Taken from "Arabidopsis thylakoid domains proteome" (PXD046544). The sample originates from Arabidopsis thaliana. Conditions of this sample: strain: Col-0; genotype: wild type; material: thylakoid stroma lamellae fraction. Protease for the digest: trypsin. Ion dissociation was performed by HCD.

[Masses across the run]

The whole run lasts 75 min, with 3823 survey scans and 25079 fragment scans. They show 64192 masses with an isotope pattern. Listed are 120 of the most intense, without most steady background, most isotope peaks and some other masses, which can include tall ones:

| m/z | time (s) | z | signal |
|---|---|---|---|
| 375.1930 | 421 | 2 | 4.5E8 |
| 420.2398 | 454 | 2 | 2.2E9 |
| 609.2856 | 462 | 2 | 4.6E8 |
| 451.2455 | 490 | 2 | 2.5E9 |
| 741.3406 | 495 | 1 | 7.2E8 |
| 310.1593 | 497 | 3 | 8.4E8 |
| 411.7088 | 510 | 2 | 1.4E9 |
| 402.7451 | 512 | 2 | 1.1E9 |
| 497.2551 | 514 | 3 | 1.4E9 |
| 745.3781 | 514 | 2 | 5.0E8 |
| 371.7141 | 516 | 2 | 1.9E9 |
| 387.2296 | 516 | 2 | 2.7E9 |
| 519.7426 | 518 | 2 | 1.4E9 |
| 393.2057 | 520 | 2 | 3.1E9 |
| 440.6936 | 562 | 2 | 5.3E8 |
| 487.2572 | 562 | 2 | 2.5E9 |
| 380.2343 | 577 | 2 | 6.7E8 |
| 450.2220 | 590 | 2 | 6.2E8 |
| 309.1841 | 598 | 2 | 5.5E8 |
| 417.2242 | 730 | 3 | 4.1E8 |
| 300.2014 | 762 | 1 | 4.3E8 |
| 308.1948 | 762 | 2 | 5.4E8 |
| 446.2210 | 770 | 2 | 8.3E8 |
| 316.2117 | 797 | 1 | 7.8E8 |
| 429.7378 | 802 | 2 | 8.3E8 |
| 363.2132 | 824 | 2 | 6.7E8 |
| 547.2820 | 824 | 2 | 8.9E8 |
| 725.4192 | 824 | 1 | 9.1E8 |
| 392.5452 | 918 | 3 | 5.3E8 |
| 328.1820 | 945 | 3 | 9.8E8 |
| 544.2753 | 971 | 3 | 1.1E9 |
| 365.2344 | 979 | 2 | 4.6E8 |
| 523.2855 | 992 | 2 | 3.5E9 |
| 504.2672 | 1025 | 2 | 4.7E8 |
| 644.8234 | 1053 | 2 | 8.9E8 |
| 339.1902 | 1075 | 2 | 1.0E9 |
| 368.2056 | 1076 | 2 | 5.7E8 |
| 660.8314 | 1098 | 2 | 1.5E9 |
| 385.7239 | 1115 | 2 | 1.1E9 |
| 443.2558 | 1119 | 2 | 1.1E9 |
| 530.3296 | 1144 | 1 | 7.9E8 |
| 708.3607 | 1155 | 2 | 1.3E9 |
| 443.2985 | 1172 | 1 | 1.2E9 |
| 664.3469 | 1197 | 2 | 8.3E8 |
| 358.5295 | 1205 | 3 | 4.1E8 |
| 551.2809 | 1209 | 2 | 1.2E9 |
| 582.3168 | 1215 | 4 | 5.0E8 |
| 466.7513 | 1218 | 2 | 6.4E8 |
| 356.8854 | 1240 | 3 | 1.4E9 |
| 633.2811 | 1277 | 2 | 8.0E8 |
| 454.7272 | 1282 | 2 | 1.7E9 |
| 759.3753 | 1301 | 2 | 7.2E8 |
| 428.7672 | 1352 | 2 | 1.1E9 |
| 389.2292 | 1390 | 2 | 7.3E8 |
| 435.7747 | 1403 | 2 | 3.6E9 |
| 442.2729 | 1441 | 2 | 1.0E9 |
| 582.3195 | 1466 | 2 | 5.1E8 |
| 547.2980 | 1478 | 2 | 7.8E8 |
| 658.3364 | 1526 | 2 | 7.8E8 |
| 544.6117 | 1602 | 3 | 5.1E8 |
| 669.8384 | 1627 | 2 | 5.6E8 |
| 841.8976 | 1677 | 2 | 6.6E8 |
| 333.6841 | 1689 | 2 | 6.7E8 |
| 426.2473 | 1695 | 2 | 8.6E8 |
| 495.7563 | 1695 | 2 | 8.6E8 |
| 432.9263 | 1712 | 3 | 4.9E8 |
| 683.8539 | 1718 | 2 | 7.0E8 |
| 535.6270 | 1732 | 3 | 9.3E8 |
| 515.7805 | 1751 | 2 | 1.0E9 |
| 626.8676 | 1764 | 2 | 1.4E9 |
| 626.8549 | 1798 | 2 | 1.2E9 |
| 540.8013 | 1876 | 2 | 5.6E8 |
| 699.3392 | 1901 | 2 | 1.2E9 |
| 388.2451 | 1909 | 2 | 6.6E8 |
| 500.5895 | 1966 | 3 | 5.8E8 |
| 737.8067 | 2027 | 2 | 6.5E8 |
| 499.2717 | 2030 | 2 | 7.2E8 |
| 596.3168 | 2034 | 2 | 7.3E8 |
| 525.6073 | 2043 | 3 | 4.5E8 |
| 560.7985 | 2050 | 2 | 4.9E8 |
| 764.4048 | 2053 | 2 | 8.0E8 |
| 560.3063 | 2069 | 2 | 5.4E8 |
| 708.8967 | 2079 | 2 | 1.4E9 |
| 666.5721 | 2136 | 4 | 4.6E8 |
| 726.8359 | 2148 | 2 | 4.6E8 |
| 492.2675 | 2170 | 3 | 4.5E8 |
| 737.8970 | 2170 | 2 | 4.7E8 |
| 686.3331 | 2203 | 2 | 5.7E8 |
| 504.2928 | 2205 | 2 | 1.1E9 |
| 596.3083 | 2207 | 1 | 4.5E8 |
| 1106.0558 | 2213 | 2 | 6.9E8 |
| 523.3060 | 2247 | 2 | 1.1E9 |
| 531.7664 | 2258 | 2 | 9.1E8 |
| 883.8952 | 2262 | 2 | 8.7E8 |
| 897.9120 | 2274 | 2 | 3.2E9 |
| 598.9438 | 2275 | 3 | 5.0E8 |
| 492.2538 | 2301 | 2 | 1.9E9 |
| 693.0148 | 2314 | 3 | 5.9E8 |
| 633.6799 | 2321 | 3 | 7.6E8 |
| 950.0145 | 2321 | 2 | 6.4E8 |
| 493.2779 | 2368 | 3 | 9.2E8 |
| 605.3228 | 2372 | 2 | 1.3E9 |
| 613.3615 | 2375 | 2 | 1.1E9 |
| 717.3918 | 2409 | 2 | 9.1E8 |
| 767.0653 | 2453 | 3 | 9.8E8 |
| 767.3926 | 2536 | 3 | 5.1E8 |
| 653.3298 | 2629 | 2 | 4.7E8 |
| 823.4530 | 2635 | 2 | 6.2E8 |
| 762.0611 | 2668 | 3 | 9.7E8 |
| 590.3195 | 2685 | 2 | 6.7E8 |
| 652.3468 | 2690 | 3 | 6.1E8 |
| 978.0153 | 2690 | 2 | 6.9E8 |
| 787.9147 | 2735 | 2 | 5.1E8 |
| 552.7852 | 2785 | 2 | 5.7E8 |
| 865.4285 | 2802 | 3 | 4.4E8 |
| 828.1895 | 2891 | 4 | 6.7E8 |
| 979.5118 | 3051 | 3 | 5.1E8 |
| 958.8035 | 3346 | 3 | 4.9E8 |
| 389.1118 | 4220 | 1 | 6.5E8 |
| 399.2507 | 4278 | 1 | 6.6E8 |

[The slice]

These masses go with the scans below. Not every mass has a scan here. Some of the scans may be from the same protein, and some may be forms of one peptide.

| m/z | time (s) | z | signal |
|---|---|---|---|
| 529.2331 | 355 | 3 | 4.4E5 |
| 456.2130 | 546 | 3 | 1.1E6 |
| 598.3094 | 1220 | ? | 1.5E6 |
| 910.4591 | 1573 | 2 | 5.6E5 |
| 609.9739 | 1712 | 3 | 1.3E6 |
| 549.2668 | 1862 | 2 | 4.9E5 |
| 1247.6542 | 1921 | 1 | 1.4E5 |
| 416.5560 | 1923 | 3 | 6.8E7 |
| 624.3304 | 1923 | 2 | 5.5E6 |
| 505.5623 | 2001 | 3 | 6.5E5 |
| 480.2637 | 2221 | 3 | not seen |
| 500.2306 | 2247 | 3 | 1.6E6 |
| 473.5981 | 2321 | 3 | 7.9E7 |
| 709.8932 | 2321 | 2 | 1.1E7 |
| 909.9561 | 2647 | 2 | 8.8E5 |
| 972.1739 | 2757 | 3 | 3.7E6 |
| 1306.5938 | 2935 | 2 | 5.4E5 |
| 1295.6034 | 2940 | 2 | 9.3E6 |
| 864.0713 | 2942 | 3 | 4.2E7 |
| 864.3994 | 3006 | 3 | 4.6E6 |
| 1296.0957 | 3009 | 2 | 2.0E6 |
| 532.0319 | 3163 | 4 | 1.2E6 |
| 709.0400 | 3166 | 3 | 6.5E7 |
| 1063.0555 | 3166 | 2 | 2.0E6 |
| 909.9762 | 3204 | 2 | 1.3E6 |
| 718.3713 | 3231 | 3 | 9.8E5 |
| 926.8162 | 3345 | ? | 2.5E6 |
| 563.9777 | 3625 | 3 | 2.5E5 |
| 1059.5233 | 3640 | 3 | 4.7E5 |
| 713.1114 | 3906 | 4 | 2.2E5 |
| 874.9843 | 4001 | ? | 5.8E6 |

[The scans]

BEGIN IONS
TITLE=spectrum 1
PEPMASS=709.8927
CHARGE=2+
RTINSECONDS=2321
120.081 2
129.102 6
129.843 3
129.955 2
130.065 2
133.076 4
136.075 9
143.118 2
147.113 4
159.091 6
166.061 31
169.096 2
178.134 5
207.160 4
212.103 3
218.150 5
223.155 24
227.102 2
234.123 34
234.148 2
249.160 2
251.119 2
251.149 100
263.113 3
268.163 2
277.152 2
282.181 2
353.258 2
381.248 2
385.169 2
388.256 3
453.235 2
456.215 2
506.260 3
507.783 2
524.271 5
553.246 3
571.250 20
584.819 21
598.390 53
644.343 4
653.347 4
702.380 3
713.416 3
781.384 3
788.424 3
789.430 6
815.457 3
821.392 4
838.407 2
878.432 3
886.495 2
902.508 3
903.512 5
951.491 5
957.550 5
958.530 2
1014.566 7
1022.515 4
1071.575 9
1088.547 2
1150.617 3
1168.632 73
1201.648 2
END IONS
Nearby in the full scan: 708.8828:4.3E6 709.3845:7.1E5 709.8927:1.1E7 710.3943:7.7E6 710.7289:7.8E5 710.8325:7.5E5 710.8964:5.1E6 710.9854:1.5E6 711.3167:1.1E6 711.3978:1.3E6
Peptide call: LHPGGPFDPLGLAK
Confidence in the match: 99%
Protein: Chlorophyll a-b binding protein CP26, chloroplastic (LHCB5, Q9XF89)
Peaks accounted for:
mz,ion
120.081,immonium F
129.102,y1-18
147.113,y1
212.103,int(PGG)
218.150,y2
223.155,a2
251.149,b2
268.163,int(PLG)
381.248,int(PLGL)
388.256,y4
507.783,y10^2
571.250,int(PGGPFD)
584.819,y12^2
598.390,y6
644.343,y13-18^2
653.347,y13^2
713.416,y7
821.392,b8
1014.566,y10
1071.575,y11
1088.547,b11
1150.617,y12-18
1168.632,y12

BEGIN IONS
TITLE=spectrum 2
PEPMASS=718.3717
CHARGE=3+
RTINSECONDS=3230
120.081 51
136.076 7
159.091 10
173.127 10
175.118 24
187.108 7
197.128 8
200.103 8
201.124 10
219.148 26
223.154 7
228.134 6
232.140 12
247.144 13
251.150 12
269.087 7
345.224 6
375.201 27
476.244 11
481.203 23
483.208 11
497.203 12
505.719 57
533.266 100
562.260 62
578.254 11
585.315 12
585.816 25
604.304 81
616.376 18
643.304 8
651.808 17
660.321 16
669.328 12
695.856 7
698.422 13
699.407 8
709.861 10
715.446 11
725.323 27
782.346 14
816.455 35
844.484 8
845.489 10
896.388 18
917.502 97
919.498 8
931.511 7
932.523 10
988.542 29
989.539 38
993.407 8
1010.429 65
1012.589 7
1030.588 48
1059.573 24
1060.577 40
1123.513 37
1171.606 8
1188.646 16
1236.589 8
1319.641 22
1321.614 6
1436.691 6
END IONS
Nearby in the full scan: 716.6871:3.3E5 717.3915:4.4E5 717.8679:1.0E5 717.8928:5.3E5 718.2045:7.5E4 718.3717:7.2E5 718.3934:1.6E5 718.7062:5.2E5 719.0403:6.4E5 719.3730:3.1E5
Peptide call: HLS(fo)DPFGNNLLTVIAGTAER
Confidence in the match: 85%
Runners-up: something unlisted [15%]
Protein: Chlorophyll a-b binding protein CP26, chloroplastic (LHCB5, Q9XF89)
Peaks accounted for:
mz,ion
120.081,immonium F
173.127,int(TV-28)
175.118,y1
201.124,int(TV)
223.154,a2
228.134,int(NL)
251.150,b2
375.201,y3
476.244,y4
481.203,b4
497.203,b9-17^2
505.719,b9^2
533.266,y5
562.260,b10^2
578.254,b5
604.304,y6
660.321,b12-18^2
669.328,b12^2
709.861,b13-18^2
725.323,b6
782.346,b7
816.455,y8
896.388,b8
917.502,y9
993.407,b9-17
1010.429,b9
1030.588,y10
1123.513,b10
1236.589,b11
1319.641,b12-18

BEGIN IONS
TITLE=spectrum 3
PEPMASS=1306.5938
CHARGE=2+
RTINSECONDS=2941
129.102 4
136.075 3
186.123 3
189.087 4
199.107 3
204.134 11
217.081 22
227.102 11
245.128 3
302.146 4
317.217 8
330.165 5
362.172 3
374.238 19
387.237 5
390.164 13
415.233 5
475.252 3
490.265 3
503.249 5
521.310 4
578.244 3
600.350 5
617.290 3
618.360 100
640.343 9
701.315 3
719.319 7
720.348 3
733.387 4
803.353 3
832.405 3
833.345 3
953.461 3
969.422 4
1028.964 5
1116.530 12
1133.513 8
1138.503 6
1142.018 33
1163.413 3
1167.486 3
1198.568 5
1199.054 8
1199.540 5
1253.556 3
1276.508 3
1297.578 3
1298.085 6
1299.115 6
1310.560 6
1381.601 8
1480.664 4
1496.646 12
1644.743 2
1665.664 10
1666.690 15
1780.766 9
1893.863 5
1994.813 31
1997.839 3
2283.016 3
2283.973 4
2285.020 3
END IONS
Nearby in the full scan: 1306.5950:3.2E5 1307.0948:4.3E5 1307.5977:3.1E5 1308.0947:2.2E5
Peptide call: unknown

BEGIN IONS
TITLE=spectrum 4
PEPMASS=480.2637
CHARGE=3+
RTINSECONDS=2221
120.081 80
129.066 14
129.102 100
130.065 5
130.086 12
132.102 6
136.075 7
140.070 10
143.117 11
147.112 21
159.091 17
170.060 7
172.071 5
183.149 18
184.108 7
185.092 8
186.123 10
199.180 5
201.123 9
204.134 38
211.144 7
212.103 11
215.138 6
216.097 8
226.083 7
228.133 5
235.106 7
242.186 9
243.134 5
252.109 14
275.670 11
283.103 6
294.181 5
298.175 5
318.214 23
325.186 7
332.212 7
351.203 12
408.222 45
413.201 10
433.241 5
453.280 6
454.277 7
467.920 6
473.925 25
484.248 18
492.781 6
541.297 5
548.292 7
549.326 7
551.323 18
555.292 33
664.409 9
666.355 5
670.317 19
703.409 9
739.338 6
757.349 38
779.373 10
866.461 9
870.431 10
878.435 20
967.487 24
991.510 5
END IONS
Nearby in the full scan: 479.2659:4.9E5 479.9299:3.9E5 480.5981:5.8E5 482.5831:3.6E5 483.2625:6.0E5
Peptide call: QTLKPLSDFGFGK via the M+1 peak
Confidence in the match: 99%
Protein: Protein TRIGALACTOSYLDIACYLGLYCEROL 2, chloroplastic (TGD2, Q9LTR2)
Peaks accounted for:
mz,ion
120.081,immonium F
129.102,y1-18
130.086,y1-17
147.112,y1
183.149,int(PL-28)
186.123,y2-18
201.123,int(LS)
204.134,y2
211.144,int(PL)
212.103,b2-18
215.138,int(TL)
242.186,int(LK)
275.670,b5-18^2
298.175,int(PLS)
325.186,b3-18
332.212,b6-18^2
351.203,y3
408.222,y4
413.201,int(PLSD)
433.241,b8-18^2
453.280,b4-18
473.925,precursor-18^3
484.248,y9^2
548.292,y10^2
551.323,b5-17
555.292,y5
670.317,y6
739.338,y7-18
757.349,y7
866.461,b8-17
870.431,y8
967.487,y9

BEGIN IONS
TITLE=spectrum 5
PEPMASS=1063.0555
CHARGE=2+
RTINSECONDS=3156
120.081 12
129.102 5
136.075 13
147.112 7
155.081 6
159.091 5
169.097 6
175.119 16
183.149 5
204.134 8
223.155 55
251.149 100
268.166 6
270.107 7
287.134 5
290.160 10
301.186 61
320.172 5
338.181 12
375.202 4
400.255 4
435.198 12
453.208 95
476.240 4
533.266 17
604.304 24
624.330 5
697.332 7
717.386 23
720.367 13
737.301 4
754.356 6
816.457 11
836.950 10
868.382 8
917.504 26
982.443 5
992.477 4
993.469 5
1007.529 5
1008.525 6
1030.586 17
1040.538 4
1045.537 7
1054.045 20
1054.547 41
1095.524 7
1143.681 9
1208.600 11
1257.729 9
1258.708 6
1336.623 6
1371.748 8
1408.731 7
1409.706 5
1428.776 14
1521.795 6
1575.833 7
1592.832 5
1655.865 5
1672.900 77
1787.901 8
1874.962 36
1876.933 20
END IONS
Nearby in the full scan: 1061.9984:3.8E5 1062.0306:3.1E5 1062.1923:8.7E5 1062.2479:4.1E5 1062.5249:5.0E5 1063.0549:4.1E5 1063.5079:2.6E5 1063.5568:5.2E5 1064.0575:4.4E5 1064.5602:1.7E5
Compared with scan 2, the neutral mass is about 28.00 Da lighter. Recurring here: scan 2's y1, y3, y4, y5, y6, y8, y9 and y10. Moved by the same mass: scan 2's b4 to 453.208, b6 to 697.332, b7 to 754.356, b8 to 868.382, b9 to 982.443.
Peptide call: HLSDPFGNNLLTVIAGTAER
Confidence in the match: 99%
Protein: Chlorophyll a-b binding protein CP26, chloroplastic (LHCB5, Q9XF89)
Peaks accounted for:
mz,ion
120.081,immonium F
175.119,y1
223.155,a2
251.149,b2
287.134,y2-17
320.172,b3-18
338.181,b3
375.202,y3
435.198,b4-18
453.208,b4
476.240,y4
533.266,y5
604.304,y6
697.332,b6
717.386,y7
754.356,b7
816.457,y8
836.950,y16^2
868.382,b8
917.504,y9
982.443,b9
1030.586,y10
1054.045,precursor-18^2
1054.547,precursor-17^2
1095.524,b10
1143.681,y11
1208.600,b11
1257.729,y12
1371.748,y13
1408.731,b13
1428.776,y14
1521.795,b14
1575.833,y15
1592.832,b15
1655.865,y16-17
1672.900,y16
1787.901,y17
1874.962,y18

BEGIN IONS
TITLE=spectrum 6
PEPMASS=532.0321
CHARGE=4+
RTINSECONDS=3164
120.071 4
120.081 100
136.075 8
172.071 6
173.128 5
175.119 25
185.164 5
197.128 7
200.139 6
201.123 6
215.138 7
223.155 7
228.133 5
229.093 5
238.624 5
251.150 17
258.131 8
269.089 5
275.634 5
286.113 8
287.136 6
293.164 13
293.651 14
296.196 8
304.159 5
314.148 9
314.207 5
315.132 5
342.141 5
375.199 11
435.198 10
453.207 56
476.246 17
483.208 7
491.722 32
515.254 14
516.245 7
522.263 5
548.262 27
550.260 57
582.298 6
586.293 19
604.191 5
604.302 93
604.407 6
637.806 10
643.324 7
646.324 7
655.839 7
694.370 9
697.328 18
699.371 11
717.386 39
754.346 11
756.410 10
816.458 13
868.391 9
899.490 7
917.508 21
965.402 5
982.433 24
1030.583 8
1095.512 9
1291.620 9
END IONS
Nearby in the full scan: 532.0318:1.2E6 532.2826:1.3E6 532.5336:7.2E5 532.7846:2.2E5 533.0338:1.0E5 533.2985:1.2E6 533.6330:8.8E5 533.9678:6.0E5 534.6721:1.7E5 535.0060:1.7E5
The same neutral mass as scan 5, in a different charge state and at about the same time. The peaks in common include scan 5's y1, y3, y4, y6, y7, y8, y9 and y10.
Peptide call: HLSDPFGNNLLTVIAGTAER
Confidence in the match: 99%
Protein: Chlorophyll a-b binding protein CP26, chloroplastic (LHCB5, Q9XF89)
Peaks accounted for:
mz,ion
120.081,immonium F
172.071,int(GN)
173.128,int(LS-28)
175.119,y1
197.128,int(LT-18)
200.139,int(NL-28)
201.123,int(LS)
215.138,int(LT)
223.155,a2
228.133,int(NL)
229.093,int(NN)
238.624,y4^2
251.150,b2
258.131,y5-18^2
275.634,b5^2
286.113,int(GNN)
287.136,y2-17
293.651,y6-18^2
296.196,int(LTV-18)
304.159,y2
314.207,int(LTV)
375.199,y3
435.198,b4-18
453.207,b4
476.246,y4
483.208,b9-17^2
491.722,b9^2
515.254,y5-18
516.245,y5-17
522.263,a5
548.262,b10^2
550.260,b5
586.293,y6-18
604.302,y6
646.324,b12-18^2
697.328,b6
699.371,y7-18
717.386,y7
754.346,b7
816.458,y8
868.391,b8
899.490,y9-18
917.508,y9
965.402,b9-17
982.433,b9
1030.583,y10
1095.512,b10
1291.620,b12-18

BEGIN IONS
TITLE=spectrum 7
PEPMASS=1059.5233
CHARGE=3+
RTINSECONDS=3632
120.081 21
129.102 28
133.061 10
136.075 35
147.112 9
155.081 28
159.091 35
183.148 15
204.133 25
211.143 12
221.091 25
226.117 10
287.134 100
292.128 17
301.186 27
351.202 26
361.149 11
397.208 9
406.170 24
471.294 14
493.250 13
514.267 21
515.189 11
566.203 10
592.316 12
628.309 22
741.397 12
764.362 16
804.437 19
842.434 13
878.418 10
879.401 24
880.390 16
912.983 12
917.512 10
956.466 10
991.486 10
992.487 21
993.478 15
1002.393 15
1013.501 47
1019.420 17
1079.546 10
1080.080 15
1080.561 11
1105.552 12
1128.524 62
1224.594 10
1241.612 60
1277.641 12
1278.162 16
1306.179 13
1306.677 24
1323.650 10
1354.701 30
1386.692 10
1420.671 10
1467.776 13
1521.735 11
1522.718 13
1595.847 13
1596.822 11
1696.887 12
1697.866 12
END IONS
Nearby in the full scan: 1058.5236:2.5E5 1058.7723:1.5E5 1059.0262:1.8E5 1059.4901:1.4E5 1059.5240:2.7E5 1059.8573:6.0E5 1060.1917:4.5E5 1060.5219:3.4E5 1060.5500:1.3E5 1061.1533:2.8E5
Peptide call: YGANC(cam)GPEAVWFKTGALLLDGNTLNYFGK
Confidence in the match: 99%
Protein: Chlorophyll a-b binding protein CP26, chloroplastic (LHCB5, Q9XF89)
Peaks accounted for:
mz,ion
120.081,immonium F
129.102,y1-18
136.075,immonium Y
147.112,y1
155.081,int(GP)
159.091,immonium W
204.133,y2
221.091,b2
292.128,b3
351.202,y3
397.208,int(PEAV)
406.170,b4
514.267,y4
566.203,b5
628.309,y5
741.397,y6
842.434,y7
912.983,y17^2
956.466,y8
1002.393,b10-17
1013.501,y9
1019.420,b10
1128.524,y10
1224.594,y11-17
1241.612,y11
1306.179,y24^2
1306.677,y24^2 13C
1323.650,b25-17^2
1354.701,y12
1467.776,y13
1595.847,y15
1696.887,y16

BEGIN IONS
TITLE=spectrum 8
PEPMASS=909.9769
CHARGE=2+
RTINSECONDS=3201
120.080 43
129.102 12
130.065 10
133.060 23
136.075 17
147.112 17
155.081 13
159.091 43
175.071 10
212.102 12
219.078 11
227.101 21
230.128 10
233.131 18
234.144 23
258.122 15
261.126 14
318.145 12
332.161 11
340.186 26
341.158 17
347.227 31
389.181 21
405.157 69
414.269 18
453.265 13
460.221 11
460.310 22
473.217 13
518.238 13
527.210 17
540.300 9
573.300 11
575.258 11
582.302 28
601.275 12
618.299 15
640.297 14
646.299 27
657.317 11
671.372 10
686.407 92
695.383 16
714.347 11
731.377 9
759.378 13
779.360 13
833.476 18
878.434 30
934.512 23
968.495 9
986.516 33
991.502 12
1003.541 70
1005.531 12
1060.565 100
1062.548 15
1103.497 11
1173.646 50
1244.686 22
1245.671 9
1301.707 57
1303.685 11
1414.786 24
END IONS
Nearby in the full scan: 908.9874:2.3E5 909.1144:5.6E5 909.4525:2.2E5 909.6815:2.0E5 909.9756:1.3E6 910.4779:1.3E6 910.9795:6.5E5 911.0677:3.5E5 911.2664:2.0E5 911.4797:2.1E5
Peptide call: WAM(ox)LGAAGFIIPEALN(deam)K
Confidence in the match: 50%
Runners-up: something unlisted [50%]
Protein: Chlorophyll a-b binding protein CP26, chloroplastic (LHCB5, Q9XF89), if the peptide is right
Peaks accounted for:
mz,ion
120.080,immonium F
129.102,y1-18
147.112,y1
159.091,immonium W
230.128,a2
258.122,b2
318.145,int(M(ox)LG)
332.161,int(AM(ox)L)
340.186,int(IPE)
341.158,b3-64
389.181,int(AM(ox)LG)
405.157,b3
453.265,int(IIPE)
518.238,b4
575.258,b5
582.302,b6-64
618.299,a6
646.299,b6
1173.646,y11
1244.686,y12
1301.707,y13
1414.786,y14

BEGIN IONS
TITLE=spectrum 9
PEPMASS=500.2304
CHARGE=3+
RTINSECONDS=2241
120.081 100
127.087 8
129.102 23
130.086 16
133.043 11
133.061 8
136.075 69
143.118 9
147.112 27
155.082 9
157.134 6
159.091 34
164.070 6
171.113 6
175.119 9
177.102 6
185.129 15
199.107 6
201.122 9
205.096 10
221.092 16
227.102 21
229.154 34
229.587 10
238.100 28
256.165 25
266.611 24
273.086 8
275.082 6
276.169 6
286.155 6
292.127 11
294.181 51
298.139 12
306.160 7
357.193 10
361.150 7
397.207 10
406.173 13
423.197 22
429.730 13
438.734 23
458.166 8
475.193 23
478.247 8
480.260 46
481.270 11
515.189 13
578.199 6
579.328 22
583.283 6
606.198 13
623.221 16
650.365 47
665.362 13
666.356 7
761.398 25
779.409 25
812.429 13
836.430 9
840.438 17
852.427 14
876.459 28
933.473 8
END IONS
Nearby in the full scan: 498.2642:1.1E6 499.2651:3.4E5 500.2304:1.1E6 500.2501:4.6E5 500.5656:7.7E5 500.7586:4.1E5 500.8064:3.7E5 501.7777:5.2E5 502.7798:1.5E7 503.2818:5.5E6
Against scan 7, the neutral mass is about 1677.88 Da lighter. Recurring here: that scan's b2, b3, b4 and y1.
Peptide call: YGANC(cam)GPEAVWFK
Confidence in the match: 99%
Protein: Chlorophyll a-b binding protein CP26, chloroplastic (LHCB5, Q9XF89)
Peaks accounted for:
mz,ion
120.081,immonium F
127.087,int(GP-28)
129.102,y1-18
130.086,y1-17
133.043,immonium C(cam)
136.075,immonium Y
143.118,int(AV-28)
147.112,y1
155.082,int(GP)
159.091,immonium W
171.113,int(AV)
199.107,int(PE-28)
221.092,b2
227.102,int(PE)
275.082,int(NC(cam))
276.169,y2-18
286.155,int(VW)
292.127,b3
294.181,y2
298.139,int(PEA)
357.193,int(AVW)
397.207,int(PEAV)
406.173,b4
429.730,y7-18^2
438.734,y7^2
480.260,y3
579.328,y4
583.283,int(PEAVW)
606.198,b6-17
623.221,b6
650.365,y5
761.398,y6-18
779.409,y6
876.459,y7
933.473,y8

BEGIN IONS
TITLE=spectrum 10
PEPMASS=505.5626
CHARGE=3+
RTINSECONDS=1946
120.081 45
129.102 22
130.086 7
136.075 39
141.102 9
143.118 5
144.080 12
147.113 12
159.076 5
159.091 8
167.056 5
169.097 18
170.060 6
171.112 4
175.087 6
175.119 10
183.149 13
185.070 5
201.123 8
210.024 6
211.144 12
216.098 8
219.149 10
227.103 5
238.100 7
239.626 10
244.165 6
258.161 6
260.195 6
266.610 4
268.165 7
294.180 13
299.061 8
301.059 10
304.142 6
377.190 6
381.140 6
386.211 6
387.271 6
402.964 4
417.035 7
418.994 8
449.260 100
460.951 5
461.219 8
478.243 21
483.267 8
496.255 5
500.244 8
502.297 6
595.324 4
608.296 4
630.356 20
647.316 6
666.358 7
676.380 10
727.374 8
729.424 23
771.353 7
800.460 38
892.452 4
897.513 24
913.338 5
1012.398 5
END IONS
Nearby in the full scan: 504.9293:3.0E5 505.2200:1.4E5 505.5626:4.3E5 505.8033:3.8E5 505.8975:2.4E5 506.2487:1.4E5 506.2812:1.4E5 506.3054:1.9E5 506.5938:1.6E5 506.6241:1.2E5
Against scan 9, this peptide measures about 16.00 Da heavier. Shared peaks include that scan's y1 and y2. Moved by the same mass: that scan's y3 to 496.255, y4 to 595.324, y5 to 666.358, y7 to 892.452.
Peptide call: YGANC(cam)GPEAVW(ox)FK
Confidence in the match: 75%
Runners-up: something unlisted [25%]
Protein: Chlorophyll a-b binding protein CP26, chloroplastic (LHCB5, Q9XF89), if the peptide is right
Peaks accounted for:
mz,ion
120.081,immonium F
129.102,y1-18
130.086,y1-17
136.075,immonium Y
147.113,y1
159.091,immonium W
294.180,y2
478.243,y3-18
496.255,y3
595.324,y4
666.358,y5
892.452,y7

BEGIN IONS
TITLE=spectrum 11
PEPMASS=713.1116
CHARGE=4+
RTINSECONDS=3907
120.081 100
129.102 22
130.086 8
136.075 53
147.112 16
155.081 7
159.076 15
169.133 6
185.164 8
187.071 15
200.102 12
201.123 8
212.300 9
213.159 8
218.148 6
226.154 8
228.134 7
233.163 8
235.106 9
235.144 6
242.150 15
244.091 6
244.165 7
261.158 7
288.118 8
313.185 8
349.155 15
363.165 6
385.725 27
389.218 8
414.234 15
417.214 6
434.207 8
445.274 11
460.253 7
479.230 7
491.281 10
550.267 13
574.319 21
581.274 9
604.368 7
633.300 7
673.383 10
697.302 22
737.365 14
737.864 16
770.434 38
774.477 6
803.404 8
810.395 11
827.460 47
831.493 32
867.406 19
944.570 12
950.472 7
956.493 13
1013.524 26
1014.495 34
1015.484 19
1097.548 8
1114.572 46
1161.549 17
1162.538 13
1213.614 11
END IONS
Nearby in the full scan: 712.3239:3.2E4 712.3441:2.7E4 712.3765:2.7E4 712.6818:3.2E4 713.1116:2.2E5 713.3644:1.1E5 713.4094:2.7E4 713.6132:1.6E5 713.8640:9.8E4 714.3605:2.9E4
Peptide call: LAM(ox)FAM(ox)LGFFIQAYVTGEGPVENLAK
Confidence in the match: 99%
Protein: Chlorophyll a-b binding protein CP26, chloroplastic (LHCB5, Q9XF89)
Peaks accounted for:
mz,ion
120.081,immonium F
129.102,y1-18
130.086,y1-17
136.075,immonium Y
147.112,y1
155.081,int(GP)
159.076,int(TG)
187.071,int(GE)
200.102,int(QA)
201.123,y2-17
218.148,y2
228.134,int(NL)
233.163,int(FI-28)
235.106,int(AY)
242.150,int(IQ)
244.091,int(EN)
261.158,int(FI)
288.118,int(TGE)
313.185,int(IQA)
363.165,int(QAY)
385.725,y7^2
389.218,int(FIQ)
414.234,y8^2
445.274,y4
460.253,int(FIQA)
479.230,b4
550.267,b5
574.319,y5
633.300,b6-64
673.383,y6
697.302,b6
770.434,y7
803.404,b8-64
810.395,b7
827.460,y8
867.406,b8
950.472,precursor^3
956.493,y9
1013.524,y10
1097.548,y11-17
1114.572,y11
1161.549,b10

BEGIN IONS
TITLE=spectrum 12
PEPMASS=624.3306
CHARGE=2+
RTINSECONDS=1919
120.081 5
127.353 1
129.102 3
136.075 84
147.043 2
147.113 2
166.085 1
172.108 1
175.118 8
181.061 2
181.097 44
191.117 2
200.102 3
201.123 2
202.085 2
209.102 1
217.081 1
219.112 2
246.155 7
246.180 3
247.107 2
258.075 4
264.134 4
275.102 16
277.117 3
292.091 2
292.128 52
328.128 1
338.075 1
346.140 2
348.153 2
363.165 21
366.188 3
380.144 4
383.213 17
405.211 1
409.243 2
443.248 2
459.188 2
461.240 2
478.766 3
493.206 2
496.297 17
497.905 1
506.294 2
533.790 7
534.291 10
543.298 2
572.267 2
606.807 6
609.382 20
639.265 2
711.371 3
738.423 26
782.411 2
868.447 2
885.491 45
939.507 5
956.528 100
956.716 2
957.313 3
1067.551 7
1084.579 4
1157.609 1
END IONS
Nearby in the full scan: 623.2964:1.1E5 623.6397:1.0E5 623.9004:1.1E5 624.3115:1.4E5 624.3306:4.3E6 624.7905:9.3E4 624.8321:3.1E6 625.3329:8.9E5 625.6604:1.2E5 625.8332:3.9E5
Peptide call: YQAFELIHAR
Confidence in the match: 99%
Protein: Chlorophyll a-b binding protein CP26, chloroplastic (LHCB5, Q9XF89)
Peaks accounted for:
mz,ion
120.081,immonium F
136.075,immonium Y
172.108,int(QA-28)
175.118,y1
191.117,int(AF-28)
200.102,int(QA)
209.102,int(HA)
219.112,int(AF)
246.155,y2
264.134,a2
275.102,b2-17
277.117,int(FE)
292.128,b2
346.140,b3-17
348.153,int(AFE)
363.165,b3
366.188,y3-17
383.213,y3
443.248,y7^2
461.240,int(AFEL)
478.766,y8^2
493.206,b4-17
496.297,y4
533.790,y9-18^2
609.382,y5
738.423,y6
885.491,y7
939.507,y8-17
956.528,y8
1067.551,y9-17
1084.579,y9

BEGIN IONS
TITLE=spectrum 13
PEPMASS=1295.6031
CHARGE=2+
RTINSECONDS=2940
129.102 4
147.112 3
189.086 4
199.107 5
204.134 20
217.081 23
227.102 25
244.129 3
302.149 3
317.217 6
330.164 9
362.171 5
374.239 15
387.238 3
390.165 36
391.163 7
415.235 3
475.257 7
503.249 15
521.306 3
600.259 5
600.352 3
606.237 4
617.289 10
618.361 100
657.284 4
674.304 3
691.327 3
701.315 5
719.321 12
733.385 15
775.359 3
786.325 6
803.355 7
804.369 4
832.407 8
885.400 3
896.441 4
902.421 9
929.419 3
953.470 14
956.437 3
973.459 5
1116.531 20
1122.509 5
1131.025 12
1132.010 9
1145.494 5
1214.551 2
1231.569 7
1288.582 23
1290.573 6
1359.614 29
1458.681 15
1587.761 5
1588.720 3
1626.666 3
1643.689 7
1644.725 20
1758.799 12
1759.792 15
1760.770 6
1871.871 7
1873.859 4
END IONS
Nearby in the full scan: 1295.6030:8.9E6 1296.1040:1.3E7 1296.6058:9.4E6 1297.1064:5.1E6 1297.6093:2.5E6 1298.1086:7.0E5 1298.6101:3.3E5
Peptide call: SEIPEYLNGEVAGDYGYDPFGLGK
Confidence in the match: 99%
Protein: Chlorophyll a-b binding protein CP26, chloroplastic (LHCB5, Q9XF89)
Peaks accounted for:
mz,ion
129.102,y1-18
147.112,y1
189.086,a2
199.107,int(PE-28)
204.134,y2
217.081,b2
227.102,int(PE)
302.149,int(PFG)
317.217,y3
330.164,b3
374.239,y4
390.165,int(PEY)
415.235,int(PFGL)
503.249,int(IPEY)
521.306,y5
617.289,int(PEYLN)
618.361,y6
691.327,a6
701.315,b6-18
719.321,b6
733.385,y7
832.407,b7
896.441,y8
929.419,b8-17
953.470,y9
1116.531,y10
1122.509,y21-17^2
1131.025,y21^2
1214.551,b11-17
1231.569,b11
1288.582,y12
1359.614,y13
1458.681,y14
1758.799,y17
1759.792,y17 13C
1871.871,y18

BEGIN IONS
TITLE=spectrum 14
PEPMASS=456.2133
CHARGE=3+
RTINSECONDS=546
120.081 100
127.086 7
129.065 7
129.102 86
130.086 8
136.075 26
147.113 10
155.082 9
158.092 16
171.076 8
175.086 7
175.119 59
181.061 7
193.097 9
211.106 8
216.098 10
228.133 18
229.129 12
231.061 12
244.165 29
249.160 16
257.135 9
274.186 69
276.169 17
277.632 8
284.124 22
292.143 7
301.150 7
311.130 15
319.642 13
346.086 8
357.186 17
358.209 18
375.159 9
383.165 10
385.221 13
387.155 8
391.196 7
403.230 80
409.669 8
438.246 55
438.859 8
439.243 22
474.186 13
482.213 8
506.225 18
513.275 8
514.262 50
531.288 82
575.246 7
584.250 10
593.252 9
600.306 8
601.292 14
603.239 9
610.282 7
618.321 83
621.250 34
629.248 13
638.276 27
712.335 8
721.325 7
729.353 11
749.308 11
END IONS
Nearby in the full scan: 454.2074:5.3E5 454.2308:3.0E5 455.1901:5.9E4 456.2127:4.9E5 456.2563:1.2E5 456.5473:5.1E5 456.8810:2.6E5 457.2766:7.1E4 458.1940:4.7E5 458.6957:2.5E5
Peptide call: FKDDDQSQEVR
Confidence in the match: 99%
Protein: FAD/NAD(P)-binding oxidoreductase family protein (CTF2A, Q9ZQN9)
Peaks accounted for:
mz,ion
120.081,immonium F
158.092,y1-17
175.119,y1
216.098,int(QS)
231.061,int(DD)
274.186,y2
276.169,b2
301.150,y5-17^2
311.130,b5^2
346.086,int(DDD)
375.159,b6^2
385.221,y3-18
391.196,b3
403.230,y3
409.669,b7-18^2
474.186,b8-17^2
506.225,b4
513.275,y4-18
514.262,y4-17
531.288,y4
593.252,a5
600.306,y5-18
601.292,y5-17
603.239,b5-18
610.282,y10^2
618.321,y5
621.250,b5
729.353,y6-17
749.308,b6

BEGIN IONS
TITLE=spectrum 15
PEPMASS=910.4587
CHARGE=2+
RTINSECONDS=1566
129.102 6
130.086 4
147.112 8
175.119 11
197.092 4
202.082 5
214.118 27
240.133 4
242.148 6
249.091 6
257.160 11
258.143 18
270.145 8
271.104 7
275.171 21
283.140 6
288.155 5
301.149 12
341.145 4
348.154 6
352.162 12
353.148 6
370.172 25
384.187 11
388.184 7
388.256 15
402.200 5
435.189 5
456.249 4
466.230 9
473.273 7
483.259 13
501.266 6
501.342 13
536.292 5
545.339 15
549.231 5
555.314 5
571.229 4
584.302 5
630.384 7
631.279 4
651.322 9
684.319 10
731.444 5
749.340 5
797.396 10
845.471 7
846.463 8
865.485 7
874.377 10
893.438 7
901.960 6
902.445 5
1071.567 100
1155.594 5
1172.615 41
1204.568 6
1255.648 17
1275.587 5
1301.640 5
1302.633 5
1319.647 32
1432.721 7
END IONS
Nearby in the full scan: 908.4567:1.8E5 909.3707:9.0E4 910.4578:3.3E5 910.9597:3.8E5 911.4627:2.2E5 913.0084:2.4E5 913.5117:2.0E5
Peptide call: VNSSIM(ox)TPENTELIQK
Confidence in the match: 99%
Protein: Protein TRIGALACTOSYLDIACYLGLYCEROL 2, chloroplastic (TGD2, Q9LTR2)
Peaks accounted for:
mz,ion
129.102,y1-18
130.086,y1-17
147.112,y1
197.092,b2-17
202.082,int(NS)
214.118,b2
242.148,int(IQ)
249.091,int(M(ox)T)
257.160,y2-18
258.143,y2-17
270.145,int(SSI-18)
275.171,y2
283.140,b3-18
288.155,int(SSI)
301.149,b3
341.145,int(PEN)
370.172,b4-18
388.184,b4
388.256,y3
402.200,int(NSSI)
435.189,int(SSIM(ox))
473.273,a5
483.259,b5-18
501.266,b5
501.342,y4
536.292,y9^2
584.302,b6-64
630.384,y5
631.279,b6-17
651.322,y11-18^2
684.319,int(PENTEL)
731.444,y6
749.340,b7
845.471,y7
901.960,precursor-17^2
1071.567,y9
1155.594,y10-17
1172.615,y10
1255.648,y11-64
1301.640,y11-18
1302.633,y11-17
1319.647,y11
1432.721,y12

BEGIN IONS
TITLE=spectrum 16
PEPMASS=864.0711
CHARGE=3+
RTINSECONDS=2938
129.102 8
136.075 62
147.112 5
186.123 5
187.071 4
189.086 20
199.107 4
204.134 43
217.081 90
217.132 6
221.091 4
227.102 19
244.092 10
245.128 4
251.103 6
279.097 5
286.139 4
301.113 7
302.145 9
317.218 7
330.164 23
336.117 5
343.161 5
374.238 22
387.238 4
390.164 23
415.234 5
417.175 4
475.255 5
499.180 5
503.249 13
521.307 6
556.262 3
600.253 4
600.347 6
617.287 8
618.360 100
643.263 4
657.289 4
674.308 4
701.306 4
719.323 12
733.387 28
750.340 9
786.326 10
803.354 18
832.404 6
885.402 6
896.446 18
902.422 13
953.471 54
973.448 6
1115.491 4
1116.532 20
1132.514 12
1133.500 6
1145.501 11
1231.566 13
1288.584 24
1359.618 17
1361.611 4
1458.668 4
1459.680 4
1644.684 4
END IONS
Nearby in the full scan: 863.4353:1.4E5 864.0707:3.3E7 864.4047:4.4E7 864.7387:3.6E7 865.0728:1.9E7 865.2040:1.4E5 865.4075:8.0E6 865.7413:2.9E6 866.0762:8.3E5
The same neutral mass as scan 13, at another charge and at about the same time. The peaks in common include that scan's y5, y6, y7, y8, y9, y10, y12 and y14.
Peptide call: SEIPEYLNGEVAGDYGYDPFGLGK
Confidence in the match: 99%
Protein: Chlorophyll a-b binding protein CP26, chloroplastic (LHCB5, Q9XF89)
Peaks accounted for:
mz,ion
129.102,y1-18
136.075,immonium Y
147.112,y1
186.123,y2-18
187.071,int(GE)
189.086,a2
199.107,int(PE-28)
204.134,y2
217.081,b2
217.132,int(PF-28)
221.091,int(YG)
227.102,int(PE)
244.092,int(AGD)
245.128,int(PF)
251.103,int(DY-28)
279.097,int(DY)
286.139,int(GEV)
301.113,int(NGE)
317.218,y3
330.164,b3
336.117,int(GDY)
343.161,int(VAGD)
374.238,y4
390.164,int(PEY)
415.234,int(PFGL)
417.175,int(DPFG)
499.180,int(DYGY)
503.249,int(IPEY)
521.307,y5
556.262,b5
617.287,int(PEYLN)
618.360,y6
674.308,int(PEYLNG)
701.306,b6-18
719.323,b6
733.387,y7
832.404,b7
896.446,y8
953.471,y9
1115.491,b10-17
1116.532,y10
1132.514,b10
1231.566,b11
1288.584,y12
1458.668,y14
1459.680,y14 13C

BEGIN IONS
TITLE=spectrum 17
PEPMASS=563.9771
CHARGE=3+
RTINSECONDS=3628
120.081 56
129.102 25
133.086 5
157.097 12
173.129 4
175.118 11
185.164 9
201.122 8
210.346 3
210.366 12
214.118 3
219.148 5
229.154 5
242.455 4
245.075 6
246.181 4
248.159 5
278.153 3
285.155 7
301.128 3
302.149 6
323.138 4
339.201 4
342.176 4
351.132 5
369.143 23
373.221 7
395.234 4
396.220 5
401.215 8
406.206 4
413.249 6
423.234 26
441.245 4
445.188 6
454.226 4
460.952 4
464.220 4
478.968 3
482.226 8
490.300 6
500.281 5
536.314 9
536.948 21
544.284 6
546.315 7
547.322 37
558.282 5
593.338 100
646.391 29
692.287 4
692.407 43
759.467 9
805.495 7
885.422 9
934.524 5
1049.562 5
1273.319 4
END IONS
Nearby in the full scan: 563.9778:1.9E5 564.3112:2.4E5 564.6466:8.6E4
Peptide call: GVQGVSLDELVGIFTR
Confidence in the match: 99%
Protein: Protein TRIGALACTOSYLDIACYLGLYCEROL 2, chloroplastic (TGD2, Q9LTR2)
Peaks accounted for:
mz,ion
120.081,immonium F
129.102,a2
157.097,b2
173.129,int(SL-28)
175.118,y1
201.122,int(SL)
245.075,int(DE)
285.155,b3
342.176,b4
406.206,y3-17
413.249,a5
423.234,y3
441.245,b5
445.188,int(SLDE)
536.314,y4
593.338,y5
692.407,y6
805.495,y7
885.422,b9
934.524,y8
1049.562,y9

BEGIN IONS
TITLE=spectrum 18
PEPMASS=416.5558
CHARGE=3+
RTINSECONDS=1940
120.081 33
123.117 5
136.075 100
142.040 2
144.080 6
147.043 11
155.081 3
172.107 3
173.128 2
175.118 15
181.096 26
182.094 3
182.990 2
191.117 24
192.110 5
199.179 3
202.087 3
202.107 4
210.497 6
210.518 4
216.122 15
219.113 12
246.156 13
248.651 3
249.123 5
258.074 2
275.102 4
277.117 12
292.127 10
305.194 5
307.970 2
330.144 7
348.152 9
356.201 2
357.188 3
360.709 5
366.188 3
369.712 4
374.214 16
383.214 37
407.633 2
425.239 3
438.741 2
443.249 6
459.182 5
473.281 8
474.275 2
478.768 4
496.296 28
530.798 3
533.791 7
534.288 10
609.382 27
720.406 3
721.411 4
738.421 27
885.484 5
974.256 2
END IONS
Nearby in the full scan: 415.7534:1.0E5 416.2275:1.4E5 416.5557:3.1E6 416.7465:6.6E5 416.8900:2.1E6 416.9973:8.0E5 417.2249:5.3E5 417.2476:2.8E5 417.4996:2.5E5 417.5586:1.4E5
Same neutral mass as scan 12, in a different charge state and at about the same time. Recurring here: scan 12's y2, y3, y4, y5, y6, y7, y7^2 and y8^2.
Peptide call: YQAFELIHAR
Confidence in the match: 99%
Protein: Chlorophyll a-b binding protein CP26, chloroplastic (LHCB5, Q9XF89)
Peaks accounted for:
mz,ion
120.081,immonium F
136.075,immonium Y
175.118,y1
191.117,int(AF-28)
192.110,y3^2
219.113,int(AF)
246.156,y2
248.651,y4^2
249.123,int(FE-28)
275.102,b2-17
277.117,int(FE)
292.127,b2
305.194,y5^2
330.144,int(AFE-18)
348.152,int(AFE)
360.709,y6-18^2
366.188,y3-17
369.712,y6^2
383.214,y3
443.249,y7^2
478.768,y8^2
496.296,y4
533.791,y9-18^2
534.288,y9-17^2
609.382,y5
720.406,y6-18
738.421,y6
885.484,y7

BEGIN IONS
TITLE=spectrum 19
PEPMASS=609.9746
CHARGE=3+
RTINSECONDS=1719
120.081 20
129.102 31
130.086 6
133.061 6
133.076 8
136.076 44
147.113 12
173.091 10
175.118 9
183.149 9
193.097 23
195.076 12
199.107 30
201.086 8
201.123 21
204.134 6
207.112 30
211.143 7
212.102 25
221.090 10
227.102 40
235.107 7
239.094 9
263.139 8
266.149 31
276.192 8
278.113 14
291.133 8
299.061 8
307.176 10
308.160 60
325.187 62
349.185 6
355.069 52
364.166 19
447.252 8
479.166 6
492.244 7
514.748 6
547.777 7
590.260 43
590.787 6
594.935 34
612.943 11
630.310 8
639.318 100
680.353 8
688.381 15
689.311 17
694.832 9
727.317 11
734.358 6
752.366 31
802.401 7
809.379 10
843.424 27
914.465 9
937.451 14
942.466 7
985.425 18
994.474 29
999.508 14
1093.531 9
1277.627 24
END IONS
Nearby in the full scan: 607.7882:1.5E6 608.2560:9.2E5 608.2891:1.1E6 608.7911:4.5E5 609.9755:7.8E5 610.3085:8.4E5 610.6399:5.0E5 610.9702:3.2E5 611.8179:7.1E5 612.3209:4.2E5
Peptide call: NPIPEPSVGPLHPEC(cam)GK
Confidence in the match: 99%
Protein: Protein TRIGALACTOSYLDIACYLGLYCEROL 2, chloroplastic (TGD2, Q9LTR2)
Peaks accounted for:
mz,ion
129.102,y1-18
130.086,y1-17
147.113,y1
183.149,int(PI-28)
195.076,b2-17
199.107,int(PE-28)
204.134,y2
211.143,int(PI)
212.102,b2
227.102,int(PE)
307.176,b3-18
308.160,b3-17
325.187,b3
364.166,y3
590.260,y5
590.787,y11^2
630.310,y12-18^2
639.318,y12^2
694.832,y13-18^2
727.317,y6
752.366,y14^2
937.451,y8
994.474,y9
1277.627,y12

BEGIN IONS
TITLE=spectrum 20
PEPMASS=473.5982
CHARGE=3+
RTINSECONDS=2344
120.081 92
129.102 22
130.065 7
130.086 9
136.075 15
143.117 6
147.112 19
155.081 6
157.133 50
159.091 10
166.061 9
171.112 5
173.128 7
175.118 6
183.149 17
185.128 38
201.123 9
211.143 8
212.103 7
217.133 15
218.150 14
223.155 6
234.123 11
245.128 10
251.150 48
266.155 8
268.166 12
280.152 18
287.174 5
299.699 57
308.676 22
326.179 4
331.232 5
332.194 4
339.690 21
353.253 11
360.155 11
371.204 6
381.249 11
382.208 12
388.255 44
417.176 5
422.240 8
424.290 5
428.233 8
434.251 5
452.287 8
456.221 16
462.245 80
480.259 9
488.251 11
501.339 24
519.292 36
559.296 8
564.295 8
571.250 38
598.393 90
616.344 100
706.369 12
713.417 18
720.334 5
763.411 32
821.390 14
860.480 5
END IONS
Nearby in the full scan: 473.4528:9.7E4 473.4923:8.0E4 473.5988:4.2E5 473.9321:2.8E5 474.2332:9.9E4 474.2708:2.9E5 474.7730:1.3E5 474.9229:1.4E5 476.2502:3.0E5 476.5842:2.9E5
Same neutral mass as scan 1, in a different charge state and at about the same time. Shared peaks include that scan's b2, b8, y1, y2, y4, y6 and y7.
Peptide call: LHPGGPFDPLGLAK
Confidence in the match: 99%
Protein: Chlorophyll a-b binding protein CP26, chloroplastic (LHCB5, Q9XF89)
Peaks accounted for:
mz,ion
120.081,immonium F
129.102,y1-18
130.086,y1-17
143.117,int(LG-28)
147.112,y1
155.081,int(PG)
157.133,int(LA-28)
171.112,int(LG)
183.149,int(PL-28)
185.128,int(LA)
201.123,y2-17
211.143,int(PL)
212.103,int(PGG)
217.133,int(PF-28)
218.150,y2
223.155,a2
245.128,int(PF)
251.150,b2
268.166,int(PLG)
280.152,b6^2
299.699,y6^2
331.232,y3
360.155,int(PFD)
381.249,int(PLGL)
388.255,y4
417.176,int(GPFD)
434.251,a5
452.287,int(PLGLA)
456.221,int(PGGPF)
462.245,b5
501.339,y5
559.296,b6
571.250,int(PGGPFD)
598.393,y6
706.369,b7
713.417,y7
821.390,b8
860.480,y8

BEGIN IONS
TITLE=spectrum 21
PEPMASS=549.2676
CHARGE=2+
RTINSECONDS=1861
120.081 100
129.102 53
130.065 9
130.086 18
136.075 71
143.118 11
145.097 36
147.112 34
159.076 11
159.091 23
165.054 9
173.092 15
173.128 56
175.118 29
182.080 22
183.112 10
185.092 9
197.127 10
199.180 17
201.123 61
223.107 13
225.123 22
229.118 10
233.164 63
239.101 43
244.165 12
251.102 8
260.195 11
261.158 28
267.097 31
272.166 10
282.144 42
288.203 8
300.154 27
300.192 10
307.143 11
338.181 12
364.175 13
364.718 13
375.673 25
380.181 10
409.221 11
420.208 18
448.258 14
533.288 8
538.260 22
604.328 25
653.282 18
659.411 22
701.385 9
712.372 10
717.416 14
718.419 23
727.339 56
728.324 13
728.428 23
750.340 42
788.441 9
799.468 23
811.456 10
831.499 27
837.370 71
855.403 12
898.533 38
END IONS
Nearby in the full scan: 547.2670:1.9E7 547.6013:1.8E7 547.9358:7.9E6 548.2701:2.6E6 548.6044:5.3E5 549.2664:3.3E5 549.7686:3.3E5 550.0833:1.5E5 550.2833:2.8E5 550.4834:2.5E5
Peptide call: FLSPDEFSR
Confidence in the match: 99%
Protein: Carboxyl-terminal-processing peptidase 1, chloroplastic (CTPA1, F4KHG6)
Peaks accounted for:
mz,ion
120.081,immonium F
175.118,y1
233.164,a2
261.158,b2
375.673,y6^2
409.221,y3
538.260,y4
653.282,y5
750.340,y6
837.370,y7

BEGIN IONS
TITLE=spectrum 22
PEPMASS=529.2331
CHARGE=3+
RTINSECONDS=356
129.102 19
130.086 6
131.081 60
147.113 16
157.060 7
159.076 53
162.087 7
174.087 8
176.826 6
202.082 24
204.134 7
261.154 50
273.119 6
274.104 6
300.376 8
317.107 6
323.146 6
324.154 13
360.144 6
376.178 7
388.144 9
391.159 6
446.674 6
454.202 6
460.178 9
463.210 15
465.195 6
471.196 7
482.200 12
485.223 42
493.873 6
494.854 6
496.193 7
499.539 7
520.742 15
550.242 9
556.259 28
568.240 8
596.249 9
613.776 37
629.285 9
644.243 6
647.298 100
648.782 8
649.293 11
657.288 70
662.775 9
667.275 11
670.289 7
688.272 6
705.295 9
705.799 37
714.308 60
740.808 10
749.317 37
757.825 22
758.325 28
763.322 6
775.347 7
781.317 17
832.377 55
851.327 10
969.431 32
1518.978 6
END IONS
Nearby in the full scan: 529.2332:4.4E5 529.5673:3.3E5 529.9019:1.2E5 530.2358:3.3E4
Peptide call: ASNSDAAHGQPSSDGGK
Confidence in the match: 99%
Protein: Protein TRIGALACTOSYLDIACYLGLYCEROL 2, chloroplastic (TGD2, Q9LTR2)
Peaks accounted for:
mz,ion
129.102,y1-18
130.086,y1-17
131.081,y3^2
147.113,y1
159.076,b2
174.087,int(SN-28)
202.082,int(SN)
204.134,y2
261.154,y3
273.119,b3
274.104,int(SDA)
317.107,int(NSD)
323.146,int(HGQ)
324.154,y7^2
376.178,y4
388.144,int(NSDA)
463.210,y5
485.223,y10^2
520.742,y11^2
550.242,y6
556.259,y12^2
613.776,y13^2
629.285,y7-18
647.298,y7
648.782,y14-17^2
657.288,y14^2
705.295,y15-18^2
705.799,y15-17^2
714.308,y15^2
749.317,y16-17^2
757.825,y16^2
758.325,y8-17
775.347,y8
832.377,y9
969.431,y10

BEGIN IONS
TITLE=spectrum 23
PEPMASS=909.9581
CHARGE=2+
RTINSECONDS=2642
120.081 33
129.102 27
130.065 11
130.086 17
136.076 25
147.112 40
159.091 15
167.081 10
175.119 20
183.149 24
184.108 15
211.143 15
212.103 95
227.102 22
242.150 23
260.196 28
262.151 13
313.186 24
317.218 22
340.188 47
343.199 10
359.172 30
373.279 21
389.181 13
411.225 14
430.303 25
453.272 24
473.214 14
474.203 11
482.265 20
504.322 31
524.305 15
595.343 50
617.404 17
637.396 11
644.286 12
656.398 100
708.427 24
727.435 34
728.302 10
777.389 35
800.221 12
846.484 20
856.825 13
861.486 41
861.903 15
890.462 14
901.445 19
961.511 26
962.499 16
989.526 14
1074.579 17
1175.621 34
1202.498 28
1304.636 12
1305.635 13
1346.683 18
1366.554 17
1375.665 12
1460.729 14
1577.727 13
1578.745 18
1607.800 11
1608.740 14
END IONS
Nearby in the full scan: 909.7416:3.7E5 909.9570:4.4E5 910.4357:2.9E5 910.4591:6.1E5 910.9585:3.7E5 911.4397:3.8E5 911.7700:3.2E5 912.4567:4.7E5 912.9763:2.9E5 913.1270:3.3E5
Peptide call: IQAMAEDAQPLLSEFR
Confidence in the match: 99%
Protein: Protein TRIGALACTOSYLDIACYLGLYCEROL 2, chloroplastic (TGD2, Q9LTR2)
Peaks accounted for:
mz,ion
120.081,immonium F
175.119,y1
242.150,b2
313.186,b3
861.486,y7
901.445,precursor-17^2
989.526,y8
1175.621,y10
1304.636,y11
1305.635,y11 13C
1375.665,y12

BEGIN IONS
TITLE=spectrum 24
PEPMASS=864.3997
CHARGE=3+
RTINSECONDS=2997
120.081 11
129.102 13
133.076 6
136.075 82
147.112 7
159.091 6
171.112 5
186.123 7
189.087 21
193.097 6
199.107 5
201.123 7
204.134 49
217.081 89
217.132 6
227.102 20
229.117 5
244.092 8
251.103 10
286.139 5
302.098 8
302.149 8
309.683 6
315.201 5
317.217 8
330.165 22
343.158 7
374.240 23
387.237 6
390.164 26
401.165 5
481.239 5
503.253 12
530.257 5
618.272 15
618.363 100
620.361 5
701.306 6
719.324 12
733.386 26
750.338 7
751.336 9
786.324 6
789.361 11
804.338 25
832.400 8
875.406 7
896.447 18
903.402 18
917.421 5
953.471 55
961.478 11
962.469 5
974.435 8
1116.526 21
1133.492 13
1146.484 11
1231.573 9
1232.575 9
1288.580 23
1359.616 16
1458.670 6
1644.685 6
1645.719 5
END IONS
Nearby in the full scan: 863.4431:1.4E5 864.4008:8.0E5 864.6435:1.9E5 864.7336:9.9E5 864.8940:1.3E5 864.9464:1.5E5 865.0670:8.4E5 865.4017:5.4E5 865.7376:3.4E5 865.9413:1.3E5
Against scan 13, this peptide measures about 0.99 Da heavier. The peaks in common include that scan's y4, y6, y7, y8, y9, y10, y12 and y13. Moved by the same mass: scan 13's b11 to 1232.575.
Peptide call: SEIPEYLN(deam)GEVAGDYGYDPFGLGK
Confidence in the match: 90%
Protein: Chlorophyll a-b binding protein CP26, chloroplastic (LHCB5, Q9XF89)
Peaks accounted for:
mz,ion
120.081,immonium F
129.102,y1-18
136.075,immonium Y
147.112,y1
171.112,int(VA)
186.123,y2-18
189.087,a2
199.107,int(PE-28)
201.123,int(LN(deam)-28)
204.134,y2
217.081,b2
227.102,int(PE)
229.117,int(LN(deam))
244.092,int(AGD)
286.139,int(LN(deam)G)
302.098,int(N(deam)GE)
302.149,int(PFG)
309.683,y6^2
317.217,y3
330.165,b3
343.158,int(VAGD)
374.240,y4
390.164,int(PEY)
401.165,int(N(deam)GEV)
618.272,int(PEYLN(deam))
618.363,y6
701.306,b6-18
719.324,b6
733.386,y7
832.400,b7
896.447,y8
953.471,y9
1116.526,y10
1133.492,b10
1232.575,b11
1288.580,y12
1359.616,y13

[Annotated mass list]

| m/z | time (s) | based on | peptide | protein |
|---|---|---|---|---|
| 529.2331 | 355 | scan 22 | ASNSDAAHGQPSSDGGK | TGD2 |
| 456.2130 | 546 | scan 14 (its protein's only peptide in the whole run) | FKDDDQSQEVR | CTF2A (rests on one peptide) |
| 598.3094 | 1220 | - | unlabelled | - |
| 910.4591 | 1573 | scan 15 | VNSSIM(ox)TPENTELIQK | TGD2 |
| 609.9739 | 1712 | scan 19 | NPIPEPSVGPLHPEC(cam)GK | TGD2 |
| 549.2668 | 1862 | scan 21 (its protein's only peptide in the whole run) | FLSPDEFSR | CTPA1 (rests on one peptide) |
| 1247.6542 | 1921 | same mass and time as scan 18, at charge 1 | YQAFELIHAR | LHCB5 |
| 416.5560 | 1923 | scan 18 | YQAFELIHAR | LHCB5 |
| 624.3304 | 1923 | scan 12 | YQAFELIHAR | LHCB5 |
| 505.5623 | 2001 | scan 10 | YGANC(cam)GPEAVW(ox)FK (uncertain) | LHCB5, if the peptide is right |
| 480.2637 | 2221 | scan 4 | QTLKPLSDFGFGK via the M+1 peak | TGD2 |
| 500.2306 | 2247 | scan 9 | YGANC(cam)GPEAVWFK | LHCB5 |
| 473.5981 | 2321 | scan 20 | LHPGGPFDPLGLAK | LHCB5 |
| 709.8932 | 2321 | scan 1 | LHPGGPFDPLGLAK | LHCB5 |
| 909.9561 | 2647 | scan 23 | IQAMAEDAQPLLSEFR | TGD2 |
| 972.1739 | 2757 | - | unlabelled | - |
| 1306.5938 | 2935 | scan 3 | unlabelled | - |
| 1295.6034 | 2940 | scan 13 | SEIPEYLNGEVAGDYGYDPFGLGK | LHCB5 |
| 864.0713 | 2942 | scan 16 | SEIPEYLNGEVAGDYGYDPFGLGK | LHCB5 |
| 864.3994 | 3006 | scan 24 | SEIPEYLN(deam)GEVAGDYGYDPFGLGK | LHCB5 |
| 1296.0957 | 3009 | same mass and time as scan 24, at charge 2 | SEIPEYLN(deam)GEVAGDYGYDPFGLGK | LHCB5 |
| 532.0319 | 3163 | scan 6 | HLSDPFGNNLLTVIAGTAER | LHCB5 |
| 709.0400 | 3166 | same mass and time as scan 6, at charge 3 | HLSDPFGNNLLTVIAGTAER | LHCB5 |
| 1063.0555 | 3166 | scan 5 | HLSDPFGNNLLTVIAGTAER | LHCB5 |
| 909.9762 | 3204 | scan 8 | WAM(ox)LGAAGFIIPEALN(deam)K (uncertain) | LHCB5, if the peptide is right |
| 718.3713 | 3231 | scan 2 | HLS(fo)DPFGNNLLTVIAGTAER | LHCB5 |
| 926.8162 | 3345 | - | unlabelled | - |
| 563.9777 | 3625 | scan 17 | GVQGVSLDELVGIFTR | TGD2 |
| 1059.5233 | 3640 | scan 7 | YGANC(cam)GPEAVWFKTGALLLDGNTLNYFGK | LHCB5 |
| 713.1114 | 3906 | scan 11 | LAM(ox)FAM(ox)LGFFIQAYVTGEGPVENLAK | LHCB5 |
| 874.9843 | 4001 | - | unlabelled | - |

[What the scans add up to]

- Scans 1, 2, 5, 6, 7, 9, 11, 12, 13, 16, 18, 20 and 24: 7 peptides of Chlorophyll a-b binding protein CP26, chloroplastic (LHCB5, Q9XF89). These scans cover residues 79-102, 110-119, 137-165, 200-213 and 231-276 of its 280 residues. Scans 8 and 10 may belong here too.
- Scans 4, 15, 17, 19, 22 and 23: 6 peptides of Protein TRIGALACTOSYLDIACYLGLYCEROL 2, chloroplastic (TGD2, Q9LTR2). These scans cover residues 47-63, 79-91, 205-221, 234-249, 283-298 and 323-338 of its 381 residues.